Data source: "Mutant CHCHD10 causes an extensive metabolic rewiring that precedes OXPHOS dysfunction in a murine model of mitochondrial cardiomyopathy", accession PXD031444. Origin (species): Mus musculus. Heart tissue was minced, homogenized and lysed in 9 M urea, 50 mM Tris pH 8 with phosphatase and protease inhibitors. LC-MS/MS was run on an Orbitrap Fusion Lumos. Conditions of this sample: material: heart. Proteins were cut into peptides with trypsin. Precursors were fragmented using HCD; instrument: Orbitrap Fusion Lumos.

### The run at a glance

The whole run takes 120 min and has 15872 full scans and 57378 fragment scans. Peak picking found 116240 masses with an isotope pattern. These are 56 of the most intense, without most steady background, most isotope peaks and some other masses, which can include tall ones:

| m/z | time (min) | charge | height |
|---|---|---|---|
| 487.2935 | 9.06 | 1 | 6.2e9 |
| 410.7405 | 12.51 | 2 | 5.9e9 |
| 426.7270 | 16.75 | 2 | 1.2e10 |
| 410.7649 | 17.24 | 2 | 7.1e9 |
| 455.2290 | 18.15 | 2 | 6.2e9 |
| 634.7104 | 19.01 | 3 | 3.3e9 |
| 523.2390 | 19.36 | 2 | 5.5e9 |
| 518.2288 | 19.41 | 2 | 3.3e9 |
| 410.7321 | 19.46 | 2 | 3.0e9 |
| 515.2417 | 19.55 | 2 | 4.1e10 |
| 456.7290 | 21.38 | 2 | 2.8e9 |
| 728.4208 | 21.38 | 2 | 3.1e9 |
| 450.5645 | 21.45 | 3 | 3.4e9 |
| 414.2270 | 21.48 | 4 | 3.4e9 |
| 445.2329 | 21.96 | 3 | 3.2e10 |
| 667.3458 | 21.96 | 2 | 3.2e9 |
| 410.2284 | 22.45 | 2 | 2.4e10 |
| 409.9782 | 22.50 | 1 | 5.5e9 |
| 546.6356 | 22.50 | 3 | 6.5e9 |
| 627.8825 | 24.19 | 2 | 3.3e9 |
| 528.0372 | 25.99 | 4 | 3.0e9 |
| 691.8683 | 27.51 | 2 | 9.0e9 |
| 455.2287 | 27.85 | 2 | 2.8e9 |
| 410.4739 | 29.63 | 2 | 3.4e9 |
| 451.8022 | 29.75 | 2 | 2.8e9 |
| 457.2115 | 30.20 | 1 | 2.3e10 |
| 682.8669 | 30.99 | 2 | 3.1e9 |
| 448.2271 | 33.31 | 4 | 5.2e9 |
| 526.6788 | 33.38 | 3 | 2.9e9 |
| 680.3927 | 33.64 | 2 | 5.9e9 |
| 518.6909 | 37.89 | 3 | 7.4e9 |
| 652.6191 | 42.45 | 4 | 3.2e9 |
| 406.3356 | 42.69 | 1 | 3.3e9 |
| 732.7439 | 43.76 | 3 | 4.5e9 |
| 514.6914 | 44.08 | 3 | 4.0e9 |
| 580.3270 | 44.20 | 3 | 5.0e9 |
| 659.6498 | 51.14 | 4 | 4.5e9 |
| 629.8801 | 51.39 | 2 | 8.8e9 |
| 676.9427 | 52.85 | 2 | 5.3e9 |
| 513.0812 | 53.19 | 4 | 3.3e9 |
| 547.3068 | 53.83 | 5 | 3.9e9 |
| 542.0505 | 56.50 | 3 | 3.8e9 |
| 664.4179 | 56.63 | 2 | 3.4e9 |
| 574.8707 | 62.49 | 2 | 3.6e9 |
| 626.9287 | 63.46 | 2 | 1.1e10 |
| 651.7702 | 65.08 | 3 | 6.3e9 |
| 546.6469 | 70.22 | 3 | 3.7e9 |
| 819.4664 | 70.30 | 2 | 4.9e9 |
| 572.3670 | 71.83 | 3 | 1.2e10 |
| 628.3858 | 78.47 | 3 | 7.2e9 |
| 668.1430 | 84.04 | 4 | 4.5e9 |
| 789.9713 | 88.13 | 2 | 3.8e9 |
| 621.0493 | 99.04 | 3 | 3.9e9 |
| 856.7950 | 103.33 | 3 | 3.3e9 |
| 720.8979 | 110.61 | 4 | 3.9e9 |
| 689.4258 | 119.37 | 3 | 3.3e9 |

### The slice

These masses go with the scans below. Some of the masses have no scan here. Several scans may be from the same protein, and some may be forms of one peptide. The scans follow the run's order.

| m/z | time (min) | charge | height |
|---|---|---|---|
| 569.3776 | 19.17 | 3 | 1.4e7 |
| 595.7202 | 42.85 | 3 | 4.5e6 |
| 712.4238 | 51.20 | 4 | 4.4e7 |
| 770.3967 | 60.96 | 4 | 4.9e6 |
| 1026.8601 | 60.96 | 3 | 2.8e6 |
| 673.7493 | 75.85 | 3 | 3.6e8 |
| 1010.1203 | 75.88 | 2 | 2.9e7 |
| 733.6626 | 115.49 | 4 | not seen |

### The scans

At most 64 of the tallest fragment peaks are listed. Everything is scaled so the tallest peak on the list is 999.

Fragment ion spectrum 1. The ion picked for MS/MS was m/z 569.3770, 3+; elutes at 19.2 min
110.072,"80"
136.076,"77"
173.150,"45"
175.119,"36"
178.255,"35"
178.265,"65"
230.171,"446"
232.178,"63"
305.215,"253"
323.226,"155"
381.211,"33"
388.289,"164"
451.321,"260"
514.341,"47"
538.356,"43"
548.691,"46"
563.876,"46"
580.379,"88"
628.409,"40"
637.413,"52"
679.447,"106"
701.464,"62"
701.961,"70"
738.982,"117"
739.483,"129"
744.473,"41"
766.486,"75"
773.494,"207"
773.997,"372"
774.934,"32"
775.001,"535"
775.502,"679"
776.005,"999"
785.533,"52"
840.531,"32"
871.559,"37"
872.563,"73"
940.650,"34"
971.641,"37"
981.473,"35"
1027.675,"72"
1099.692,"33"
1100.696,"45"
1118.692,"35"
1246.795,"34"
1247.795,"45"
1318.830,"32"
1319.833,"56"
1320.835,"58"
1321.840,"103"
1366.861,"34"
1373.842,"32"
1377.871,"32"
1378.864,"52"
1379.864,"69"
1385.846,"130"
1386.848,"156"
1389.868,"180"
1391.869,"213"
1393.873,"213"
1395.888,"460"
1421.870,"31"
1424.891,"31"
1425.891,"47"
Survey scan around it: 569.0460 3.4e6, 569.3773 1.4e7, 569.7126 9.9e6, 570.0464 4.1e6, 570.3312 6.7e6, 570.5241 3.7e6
Proposed peptide: K[TMTpro]FVSGK[TMTpro]K[TMTpro]
How sure: toss-up, 60%
Could also be: [TMTpro]-KFVSGK[TMTpro]K[TMTpro] (long shot, 15%)
The peaks do not settle the modification site.
Assignments for the leading candidate:
110.072,"80" <unassigned>
136.076,"77" <unassigned>
173.150,"45" <unassigned>
175.119,"36" <unassigned>
178.255,"35" <unassigned>
178.265,"65" <unassigned>
230.171,"446" <unassigned>
232.178,"63" <unassigned>
305.215,"253" <intact tag>
323.226,"155" <unassigned>
381.211,"33" <unassigned>
388.289,"164" <unassigned>
451.321,"260" <y1>
514.341,"47" <y4(2+)>
538.356,"43" <unassigned>
548.691,"46" <unassigned>
563.876,"46" <y5(2+)>
580.379,"88" <b2>
628.409,"40" <b6(2+)>
637.413,"52" <y6(2+)>
679.447,"106" <b3>
701.464,"62" <unassigned>
701.961,"70" <unassigned>
738.982,"117" <unassigned>
739.483,"129" <unassigned>
744.473,"41" <unassigned>
766.486,"75" <b4>
773.494,"207" <unassigned>
773.997,"372" <unassigned>
774.934,"32" <unassigned>
775.001,"535" <unassigned>
775.502,"679" <unassigned>
776.005,"999" <unassigned>
785.533,"52" <unassigned>
840.531,"32" <unassigned>
871.559,"37" <unassigned>
872.563,"73" <unassigned>
940.650,"34" <y3>
971.641,"37" <unassigned>
981.473,"35" <unassigned>
1027.675,"72" <y4>
1099.692,"33" <unassigned>
1100.696,"45" <unassigned>
1118.692,"35" <unassigned>
1246.795,"34" <unassigned>
1247.795,"45" <unassigned>
1318.830,"32" <unassigned>
1319.833,"56" <unassigned>
1320.835,"58" <unassigned>
1321.840,"103" <unassigned>
1366.861,"34" <unassigned>
1373.842,"32" <unassigned>
1377.871,"32" <unassigned>
1378.864,"52" <unassigned>
1379.864,"69" <unassigned>
1385.846,"130" <unassigned>
1386.848,"156" <unassigned>
1389.868,"180" <unassigned>
1391.869,"213" <unassigned>
1393.873,"213" <unassigned>
1395.888,"460" <unassigned>
1421.870,"31" <unassigned>
1424.891,"31" <unassigned>
1425.891,"47" <unassigned>

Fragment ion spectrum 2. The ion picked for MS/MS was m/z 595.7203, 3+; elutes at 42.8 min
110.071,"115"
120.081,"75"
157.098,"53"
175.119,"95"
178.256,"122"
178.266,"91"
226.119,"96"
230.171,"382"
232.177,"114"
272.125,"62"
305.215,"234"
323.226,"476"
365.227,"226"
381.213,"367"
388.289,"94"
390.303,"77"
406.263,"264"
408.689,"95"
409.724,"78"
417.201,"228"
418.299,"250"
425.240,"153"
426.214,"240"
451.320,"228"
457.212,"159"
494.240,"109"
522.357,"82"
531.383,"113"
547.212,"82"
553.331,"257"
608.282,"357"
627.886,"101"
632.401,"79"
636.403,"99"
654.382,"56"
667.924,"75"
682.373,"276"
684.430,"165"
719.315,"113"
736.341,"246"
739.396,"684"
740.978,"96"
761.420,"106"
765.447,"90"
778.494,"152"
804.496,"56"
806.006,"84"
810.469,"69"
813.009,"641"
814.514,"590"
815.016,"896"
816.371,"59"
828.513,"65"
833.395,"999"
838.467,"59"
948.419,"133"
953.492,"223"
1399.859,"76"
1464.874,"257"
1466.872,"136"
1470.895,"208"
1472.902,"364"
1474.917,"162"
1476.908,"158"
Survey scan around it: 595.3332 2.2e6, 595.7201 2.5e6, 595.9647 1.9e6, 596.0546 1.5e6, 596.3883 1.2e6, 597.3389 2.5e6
Proposed peptide: [TMTpro]-LLGK[TMTpro]ENAK[TMTpro]
How sure: very likely, 90%
Assignments:
110.071,"115" <unassigned>
120.081,"75" <unassigned>
157.098,"53" <unassigned>
175.119,"95" <unassigned>
178.256,"122" <unassigned>
178.266,"91" <unassigned>
226.119,"96" <unassigned>
230.171,"382" <unassigned>
232.177,"114" <unassigned>
272.125,"62" <unassigned>
305.215,"234" <intact tag>
323.226,"476" <unassigned>
365.227,"226" <unassigned>
381.213,"367" <unassigned>
388.289,"94" <unassigned>
390.303,"77" <a1>
406.263,"264" <unassigned>
408.689,"95" <unassigned>
409.724,"78" <unassigned>
417.201,"228" <unassigned>
418.299,"250" <b1>
425.240,"153" <unassigned>
426.214,"240" <unassigned>
451.320,"228" <y1>
457.212,"159" <unassigned>
494.240,"109" <unassigned>
522.357,"82" <y2>
531.383,"113" <b2>
547.212,"82" <unassigned>
553.331,"257" <unassigned>
608.282,"357" <unassigned>
627.886,"101" <y6(2+)>
632.401,"79" <b6(2+)>
636.403,"99" <y3>
654.382,"56" <unassigned>
667.924,"75" <b7(2+)>
682.373,"276" <unassigned>
684.430,"165" <y7(2+)>
719.315,"113" <unassigned>
736.341,"246" <unassigned>
739.396,"684" <unassigned>
740.978,"96" <unassigned>
761.420,"106" <unassigned>
765.447,"90" <y4>
778.494,"152" <unassigned>
804.496,"56" <unassigned>
806.006,"84" <unassigned>
810.469,"69" <unassigned>
813.009,"641" <unassigned>
814.514,"590" <unassigned>
815.016,"896" <unassigned>
816.371,"59" <unassigned>
828.513,"65" <unassigned>
833.395,"999" <unassigned>
838.467,"59" <unassigned>
948.419,"133" <unassigned>
953.492,"223" <unassigned>
1399.859,"76" <unassigned>
1464.874,"257" <unassigned>
1466.872,"136" <unassigned>
1470.895,"208" <unassigned>
1472.902,"364" <unassigned>
1474.917,"162" <unassigned>
1476.908,"158" <unassigned>
Probable co-eluting peptide: [TMTpro]-TFEGVDPQNTSMR (3+), giving y1 175.119, y4 494.240, b2 553.331, y5 608.282, b3 682.373, y6 736.341, b4 739.396, y7 833.395, b5 838.467, y8 948.419, b6 953.492

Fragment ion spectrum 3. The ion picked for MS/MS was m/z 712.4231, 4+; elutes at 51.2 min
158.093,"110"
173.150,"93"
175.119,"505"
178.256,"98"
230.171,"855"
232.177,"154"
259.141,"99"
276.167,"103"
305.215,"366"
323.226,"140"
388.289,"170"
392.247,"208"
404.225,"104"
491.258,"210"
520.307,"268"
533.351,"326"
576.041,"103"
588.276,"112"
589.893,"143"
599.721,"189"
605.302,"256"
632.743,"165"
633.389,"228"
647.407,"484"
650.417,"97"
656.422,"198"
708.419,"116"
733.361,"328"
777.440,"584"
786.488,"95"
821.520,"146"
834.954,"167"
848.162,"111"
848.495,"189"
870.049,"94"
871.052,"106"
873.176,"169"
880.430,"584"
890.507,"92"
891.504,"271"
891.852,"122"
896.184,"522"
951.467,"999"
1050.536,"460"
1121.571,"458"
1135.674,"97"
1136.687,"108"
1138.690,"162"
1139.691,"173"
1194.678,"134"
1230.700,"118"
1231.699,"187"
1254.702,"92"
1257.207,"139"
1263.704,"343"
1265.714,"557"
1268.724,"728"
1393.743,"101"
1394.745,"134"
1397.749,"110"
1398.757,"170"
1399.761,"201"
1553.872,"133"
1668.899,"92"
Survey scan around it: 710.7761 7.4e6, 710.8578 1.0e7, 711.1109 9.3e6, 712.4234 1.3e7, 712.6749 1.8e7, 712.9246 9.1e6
Proposed peptide: [TMTpro]-SQLK[TMTpro]IDK[TMTpro]AVAFQNSQTR
How sure: near certain, 99%
Assignments:
158.093,"110" <y1-NH3>
173.150,"93" <unassigned>
175.119,"505" <y1>
178.256,"98" <unassigned>
230.171,"855" <unassigned>
232.177,"154" <unassigned>
259.141,"99" <y2-NH3>
276.167,"103" <y2>
305.215,"366" <intact tag>
323.226,"140" <unassigned>
388.289,"170" <unassigned>
392.247,"208" <b1>
404.225,"104" <y3>
491.258,"210" <y4>
520.307,"268" <b2>
533.351,"326" <b4(2+)>
576.041,"103" <b7(3+)>
588.276,"112" <y5-NH3>
589.893,"143" <b5(2+)>
599.721,"189" <b8(3+)>
605.302,"256" <y5>
632.743,"165" <b9(3+)>
633.389,"228" <b3>
647.407,"484" <b6(2+)>
650.417,"97" <unassigned>
656.422,"198" <b10(3+)>
708.419,"116" <unassigned>
733.361,"328" <y6>
777.440,"584" <y11(2+)>
786.488,"95" <unassigned>
821.520,"146" <unassigned>
834.954,"167" <y12(2+)>
848.162,"111" <unassigned>
848.495,"189" <unassigned>
870.049,"94" <unassigned>
871.052,"106" <unassigned>
873.176,"169" <unassigned>
880.430,"584" <y7>
890.507,"92" <unassigned>
891.504,"271" <y13(2+)>
891.852,"122" <unassigned>
896.184,"522" <unassigned>
951.467,"999" <y8>
1050.536,"460" <y9>
1121.571,"458" <y10>
1135.674,"97" <unassigned>
1136.687,"108" <unassigned>
1138.690,"162" <unassigned>
1139.691,"173" <unassigned>
1194.678,"134" <unassigned>
1230.700,"118" <unassigned>
1231.699,"187" <unassigned>
1254.702,"92" <unassigned>
1257.207,"139" <unassigned>
1263.704,"343" <unassigned>
1265.714,"557" <unassigned>
1268.724,"728" <unassigned>
1393.743,"101" <unassigned>
1394.745,"134" <unassigned>
1397.749,"110" <unassigned>
1398.757,"170" <unassigned>
1399.761,"201" <unassigned>
1553.872,"133" <y11>
1668.899,"92" <y12>

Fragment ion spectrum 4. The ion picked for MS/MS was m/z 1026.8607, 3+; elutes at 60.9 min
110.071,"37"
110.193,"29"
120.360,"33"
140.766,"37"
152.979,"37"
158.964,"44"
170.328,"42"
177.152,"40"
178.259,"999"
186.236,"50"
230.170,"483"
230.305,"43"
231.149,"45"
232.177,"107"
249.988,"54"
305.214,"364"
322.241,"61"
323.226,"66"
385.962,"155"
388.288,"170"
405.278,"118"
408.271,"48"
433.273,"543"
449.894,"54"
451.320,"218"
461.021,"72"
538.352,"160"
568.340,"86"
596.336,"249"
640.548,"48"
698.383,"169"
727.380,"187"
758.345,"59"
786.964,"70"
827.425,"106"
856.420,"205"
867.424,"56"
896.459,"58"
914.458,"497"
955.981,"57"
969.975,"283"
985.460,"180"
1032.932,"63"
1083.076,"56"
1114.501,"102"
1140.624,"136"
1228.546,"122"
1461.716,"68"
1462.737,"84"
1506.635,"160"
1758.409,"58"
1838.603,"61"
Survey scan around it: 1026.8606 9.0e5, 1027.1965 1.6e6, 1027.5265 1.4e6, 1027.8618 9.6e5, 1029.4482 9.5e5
Proposed peptide: [TMTpro]-QYMEEENYDK[TMTpro]IISEC[Carbamidomethyl]SK[TMTpro]
How sure: near certain, 99%
Assignments:
110.071,"37" <unassigned>
110.193,"29" <unassigned>
120.360,"33" <unassigned>
140.766,"37" <unassigned>
152.979,"37" <unassigned>
158.964,"44" <unassigned>
170.328,"42" <unassigned>
177.152,"40" <unassigned>
178.259,"999" <unassigned>
186.236,"50" <unassigned>
230.170,"483" <unassigned>
230.305,"43" <unassigned>
231.149,"45" <unassigned>
232.177,"107" <unassigned>
249.988,"54" <unassigned>
305.214,"364" <intact tag>
322.241,"61" <unassigned>
323.226,"66" <unassigned>
385.962,"155" <unassigned>
388.288,"170" <unassigned>
405.278,"118" <a1>
408.271,"48" <unassigned>
433.273,"543" <b1>
449.894,"54" <unassigned>
451.320,"218" <y1>
461.021,"72" <unassigned>
538.352,"160" <y2>
568.340,"86" <a2>
596.336,"249" <b2>
640.548,"48" <unassigned>
698.383,"169" <y3>
727.380,"187" <b3>
758.345,"59" <unassigned>
786.964,"70" <y8(2+)>
827.425,"106" <y4>
856.420,"205" <b4>
867.424,"56" <unassigned>
896.459,"58" <unassigned>
914.458,"497" <y5>
955.981,"57" <unassigned>
969.975,"283" <b10(2+)>
985.460,"180" <b5>
1032.932,"63" <unassigned>
1083.076,"56" <unassigned>
1114.501,"102" <b6>
1140.624,"136" <y7>
1228.546,"122" <b7>
1461.716,"68" <unassigned>
1462.737,"84" <unassigned>
1506.635,"160" <b9>
1758.409,"58" <unassigned>
1838.603,"61" <unassigned>

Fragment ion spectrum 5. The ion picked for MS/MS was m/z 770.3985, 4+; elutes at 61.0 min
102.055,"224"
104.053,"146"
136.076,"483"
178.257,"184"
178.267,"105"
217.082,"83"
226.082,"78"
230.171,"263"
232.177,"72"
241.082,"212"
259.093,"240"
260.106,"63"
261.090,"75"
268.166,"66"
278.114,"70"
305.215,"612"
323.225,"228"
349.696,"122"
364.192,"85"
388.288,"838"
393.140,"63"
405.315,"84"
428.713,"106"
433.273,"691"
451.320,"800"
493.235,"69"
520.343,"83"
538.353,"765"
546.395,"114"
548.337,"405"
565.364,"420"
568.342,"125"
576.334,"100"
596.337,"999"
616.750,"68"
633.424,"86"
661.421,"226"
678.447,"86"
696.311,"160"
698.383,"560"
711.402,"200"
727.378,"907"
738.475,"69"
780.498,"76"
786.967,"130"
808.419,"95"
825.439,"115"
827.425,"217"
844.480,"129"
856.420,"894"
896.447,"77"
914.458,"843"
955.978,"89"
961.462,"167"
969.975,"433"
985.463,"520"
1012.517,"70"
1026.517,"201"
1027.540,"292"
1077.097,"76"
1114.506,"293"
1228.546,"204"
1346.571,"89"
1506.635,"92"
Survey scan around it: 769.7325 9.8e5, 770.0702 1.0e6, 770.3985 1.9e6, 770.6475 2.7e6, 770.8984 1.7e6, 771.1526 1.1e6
The same neutral mass as scan 4, at another charge and at about the same time. The peaks in common include that scan's b9, b10(2+), y1, y2, y3, y4, y5 and y8(2+).
Proposed peptide: [TMTpro]-QYMEEENYDK[TMTpro]IISEC[Carbamidomethyl]SK[TMTpro]
How sure: near certain, 99%
Assignments:
102.055,"224" <imm(E)>
104.053,"146" <imm(M)>
136.076,"483" <imm(Y)>
178.257,"184" <unassigned>
178.267,"105" <unassigned>
217.082,"83" <int SE>
226.082,"78" <unassigned>
230.171,"263" <unassigned>
232.177,"72" <unassigned>
241.082,"212" <int EE-H2O>
259.093,"240" <int EE>
260.106,"63" <unassigned>
261.090,"75" <int ME>
268.166,"66" <unassigned>
278.114,"70" <int NY>
305.215,"612" <intact tag>
323.225,"228" <unassigned>
349.696,"122" <y3(2+)>
364.192,"85" <unassigned>
388.288,"838" <unassigned>
393.140,"63" <int NYD>
405.315,"84" <unassigned>
428.713,"106" <unassigned>
433.273,"691" <b1>
451.320,"800" <y1>
493.235,"69" <unassigned>
520.343,"83" <y2-H2O>
538.353,"765" <y2>
546.395,"114" <int K[TMTpro]I>
548.337,"405" <int DK[TMTpro]>
565.364,"420" <unassigned>
568.342,"125" <a2>
576.334,"100" <unassigned>
596.337,"999" <b2>
616.750,"68" <unassigned>
633.424,"86" <unassigned>
661.421,"226" <int DK[TMTpro]I>
678.447,"86" <unassigned>
696.311,"160" <unassigned>
698.383,"560" <y3>
711.402,"200" <int YDK[TMTpro]>
727.378,"907" <b3>
738.475,"69" <unassigned>
780.498,"76" <unassigned>
786.967,"130" <y8(2+)>
808.419,"95" <unassigned>
825.439,"115" <int NYDK[TMTpro]>
827.425,"217" <y4>
844.480,"129" <y9(2+)>
856.420,"894" <b4>
896.447,"77" <y5-H2O>
914.458,"843" <y5>
955.978,"89" <unassigned>
961.462,"167" <b10-NH3(2+)>
969.975,"433" <b10(2+)>
985.463,"520" <b5>
1012.517,"70" <unassigned>
1026.517,"201" <b11(2+)>
1027.540,"292" <y6>
1077.097,"76" <unassigned>
1114.506,"293" <b6>
1228.546,"204" <b7>
1346.571,"89" <unassigned>
1506.635,"92" <b9>

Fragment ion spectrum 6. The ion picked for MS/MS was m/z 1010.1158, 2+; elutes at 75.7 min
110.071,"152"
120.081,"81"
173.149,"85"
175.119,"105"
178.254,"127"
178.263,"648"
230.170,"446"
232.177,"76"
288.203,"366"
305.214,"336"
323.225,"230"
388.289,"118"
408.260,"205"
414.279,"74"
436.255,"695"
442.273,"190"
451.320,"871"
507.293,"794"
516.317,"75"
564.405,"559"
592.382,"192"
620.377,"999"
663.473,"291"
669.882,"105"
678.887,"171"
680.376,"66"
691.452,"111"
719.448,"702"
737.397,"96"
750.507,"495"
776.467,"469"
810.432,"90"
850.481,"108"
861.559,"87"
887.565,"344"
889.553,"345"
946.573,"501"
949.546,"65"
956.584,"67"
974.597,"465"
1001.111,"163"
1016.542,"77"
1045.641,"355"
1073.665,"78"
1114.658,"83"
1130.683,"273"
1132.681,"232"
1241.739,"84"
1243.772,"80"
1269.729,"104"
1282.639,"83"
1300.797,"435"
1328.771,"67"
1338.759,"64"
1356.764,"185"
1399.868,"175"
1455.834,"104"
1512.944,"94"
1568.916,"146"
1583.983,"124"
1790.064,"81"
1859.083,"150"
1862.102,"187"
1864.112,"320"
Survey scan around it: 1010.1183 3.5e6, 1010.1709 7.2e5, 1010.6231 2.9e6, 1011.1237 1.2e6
Proposed peptide: [TMTpro]-MALVGLGVSHSVLK[TMTpro]
How sure: near certain, 99%
Assignments:
110.071,"152" <imm(H)>
120.081,"81" <unassigned>
173.149,"85" <unassigned>
175.119,"105" <unassigned>
178.254,"127" <unassigned>
178.263,"648" <unassigned>
230.170,"446" <unassigned>
232.177,"76" <unassigned>
288.203,"366" <unassigned>
305.214,"336" <intact tag>
323.225,"230" <unassigned>
388.289,"118" <unassigned>
408.260,"205" <a1>
414.279,"74" <unassigned>
436.255,"695" <b1>
442.273,"190" <unassigned>
451.320,"871" <y1>
507.293,"794" <b2>
516.317,"75" <unassigned>
564.405,"559" <y2>
592.382,"192" <a3>
620.377,"999" <b3>
663.473,"291" <y3>
669.882,"105" <b11-H2O(2+)>
678.887,"171" <b11(2+)>
680.376,"66" <unassigned>
691.452,"111" <a4>
719.448,"702" <b4>
737.397,"96" <unassigned>
750.507,"495" <y4>
776.467,"469" <b5>
810.432,"90" <unassigned>
850.481,"108" <unassigned>
861.559,"87" <a6>
887.565,"344" <y5>
889.553,"345" <b6>
946.573,"501" <b7>
949.546,"65" <unassigned>
956.584,"67" <y6-H2O>
974.597,"465" <y6>
1001.111,"163" <prec-H2O(2+)>
1016.542,"77" <unassigned>
1045.641,"355" <b8>
1073.665,"78" <y7>
1114.658,"83" <b9-H2O>
1130.683,"273" <y8>
1132.681,"232" <b9>
1241.739,"84" <a10>
1243.772,"80" <y9>
1269.729,"104" <b10>
1282.639,"83" <unassigned>
1300.797,"435" <y10>
1328.771,"67" <a11>
1338.759,"64" <b11-H2O>
1356.764,"185" <b11>
1399.868,"175" <y11>
1455.834,"104" <b12>
1512.944,"94" <y12>
1568.916,"146" <b13>
1583.983,"124" <y13>
1790.064,"81" <unassigned>
1859.083,"150" <unassigned>
1862.102,"187" <unassigned>
1864.112,"320" <unassigned>

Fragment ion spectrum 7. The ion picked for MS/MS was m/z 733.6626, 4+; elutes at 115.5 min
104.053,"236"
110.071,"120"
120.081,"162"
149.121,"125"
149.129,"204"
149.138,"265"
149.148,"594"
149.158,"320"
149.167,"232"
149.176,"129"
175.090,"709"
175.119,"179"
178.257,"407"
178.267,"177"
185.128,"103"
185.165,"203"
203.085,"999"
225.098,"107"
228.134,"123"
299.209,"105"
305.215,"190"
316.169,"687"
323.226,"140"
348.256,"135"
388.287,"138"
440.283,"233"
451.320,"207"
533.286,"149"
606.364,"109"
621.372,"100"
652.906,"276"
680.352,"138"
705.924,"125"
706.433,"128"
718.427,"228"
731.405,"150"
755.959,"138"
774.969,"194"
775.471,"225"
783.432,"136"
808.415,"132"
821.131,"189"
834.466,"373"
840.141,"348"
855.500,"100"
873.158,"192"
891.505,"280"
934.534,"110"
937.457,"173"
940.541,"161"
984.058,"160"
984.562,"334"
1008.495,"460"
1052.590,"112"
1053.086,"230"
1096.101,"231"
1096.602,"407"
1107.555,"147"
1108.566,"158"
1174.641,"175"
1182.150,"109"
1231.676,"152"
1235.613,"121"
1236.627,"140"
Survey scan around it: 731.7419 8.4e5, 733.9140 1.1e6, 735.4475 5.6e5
Proposed peptide: MALVGLGVSHSVLK[TMTpro]QVAEQFLNMR
How sure: near certain, 99%
Assignments:
104.053,"236" <imm(M)>
110.071,"120" <imm(H)>
120.081,"162" <imm(F)>
149.121,"125" <unassigned>
149.129,"204" <unassigned>
149.138,"265" <unassigned>
149.148,"594" <unassigned>
149.158,"320" <unassigned>
149.167,"232" <unassigned>
149.176,"129" <unassigned>
175.090,"709" <a2>
175.119,"179" <y1>
178.257,"407" <unassigned>
178.267,"177" <unassigned>
185.128,"103" <unassigned>
185.165,"203" <unassigned>
203.085,"999" <b2>
225.098,"107" <unassigned>
228.134,"123" <int GLG>
299.209,"105" <unassigned>
305.215,"190" <intact tag>
316.169,"687" <b3>
323.226,"140" <unassigned>
348.256,"135" <unassigned>
388.287,"138" <unassigned>
440.283,"233" <unassigned>
451.320,"207" <unassigned>
533.286,"149" <y4>
606.364,"109" <unassigned>
621.372,"100" <unassigned>
652.906,"276" <unassigned>
680.352,"138" <y5>
705.924,"125" <unassigned>
706.433,"128" <unassigned>
718.427,"228" <unassigned>
731.405,"150" <unassigned>
755.959,"138" <unassigned>
774.969,"194" <unassigned>
775.471,"225" <unassigned>
783.432,"136" <unassigned>
808.415,"132" <y6>
821.131,"189" <unassigned>
834.466,"373" <y11(2+)>
840.141,"348" <unassigned>
855.500,"100" <unassigned>
873.158,"192" <unassigned>
891.505,"280" <unassigned>
934.534,"110" <unassigned>
937.457,"173" <y7>
940.541,"161" <y13(2+)>
984.058,"160" <y14(2+)>
984.562,"334" <y14(2+) 13C>
1008.495,"460" <y8>
1052.590,"112" <y15(2+)>
1053.086,"230" <y15(2+) 13C>
1096.101,"231" <y16(2+)>
1096.602,"407" <y16(2+) 13C>
1107.555,"147" <y9>
1108.566,"158" <y9 13C>
1174.641,"175" <unassigned>
1182.150,"109" <unassigned>
1231.676,"152" <unassigned>
1235.613,"121" <y10>
1236.627,"140" <y10 13C>

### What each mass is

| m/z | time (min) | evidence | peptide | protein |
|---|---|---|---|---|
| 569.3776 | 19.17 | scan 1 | K[TMTpro]FVSGK[TMTpro]K[TMTpro] (uncertain) | Uqcrc2, if the peptide is right |
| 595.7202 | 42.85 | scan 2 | [TMTpro]-LLGK[TMTpro]ENAK[TMTpro] | Tomm70 |
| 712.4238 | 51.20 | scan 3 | [TMTpro]-SQLK[TMTpro]IDK[TMTpro]AVAFQNSQTR | Uqcrc2 |
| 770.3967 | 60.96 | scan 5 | [TMTpro]-QYMEEENYDK[TMTpro]IISEC[Carbamidomethyl]SK[TMTpro] | Tomm70 |
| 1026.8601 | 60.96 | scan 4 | [TMTpro]-QYMEEENYDK[TMTpro]IISEC[Carbamidomethyl]SK[TMTpro] | Tomm70 |
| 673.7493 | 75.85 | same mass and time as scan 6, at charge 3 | [TMTpro]-MALVGLGVSHSVLK[TMTpro] | Uqcrc2 |
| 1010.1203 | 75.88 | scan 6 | [TMTpro]-MALVGLGVSHSVLK[TMTpro] | Uqcrc2 |
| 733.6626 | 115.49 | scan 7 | MALVGLGVSHSVLK[TMTpro]QVAEQFLNMR | Uqcrc2 |

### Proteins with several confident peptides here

- Scans 2, 4 and 5: 2 peptides of Mitochondrial import receptor subunit TOM70 (Tomm70, Q9CZW5). These scans cover residues 237-244 and 306-322 of its 611 residues.
- Scans 3, 6 and 7: 3 peptides of Cytochrome b-c1 complex subunit 2, mitochondrial (Uqcrc2, Q9DB77). These scans cover residues 156-172 and 218-241 of its 453 residues. Scan 1 may belong here too.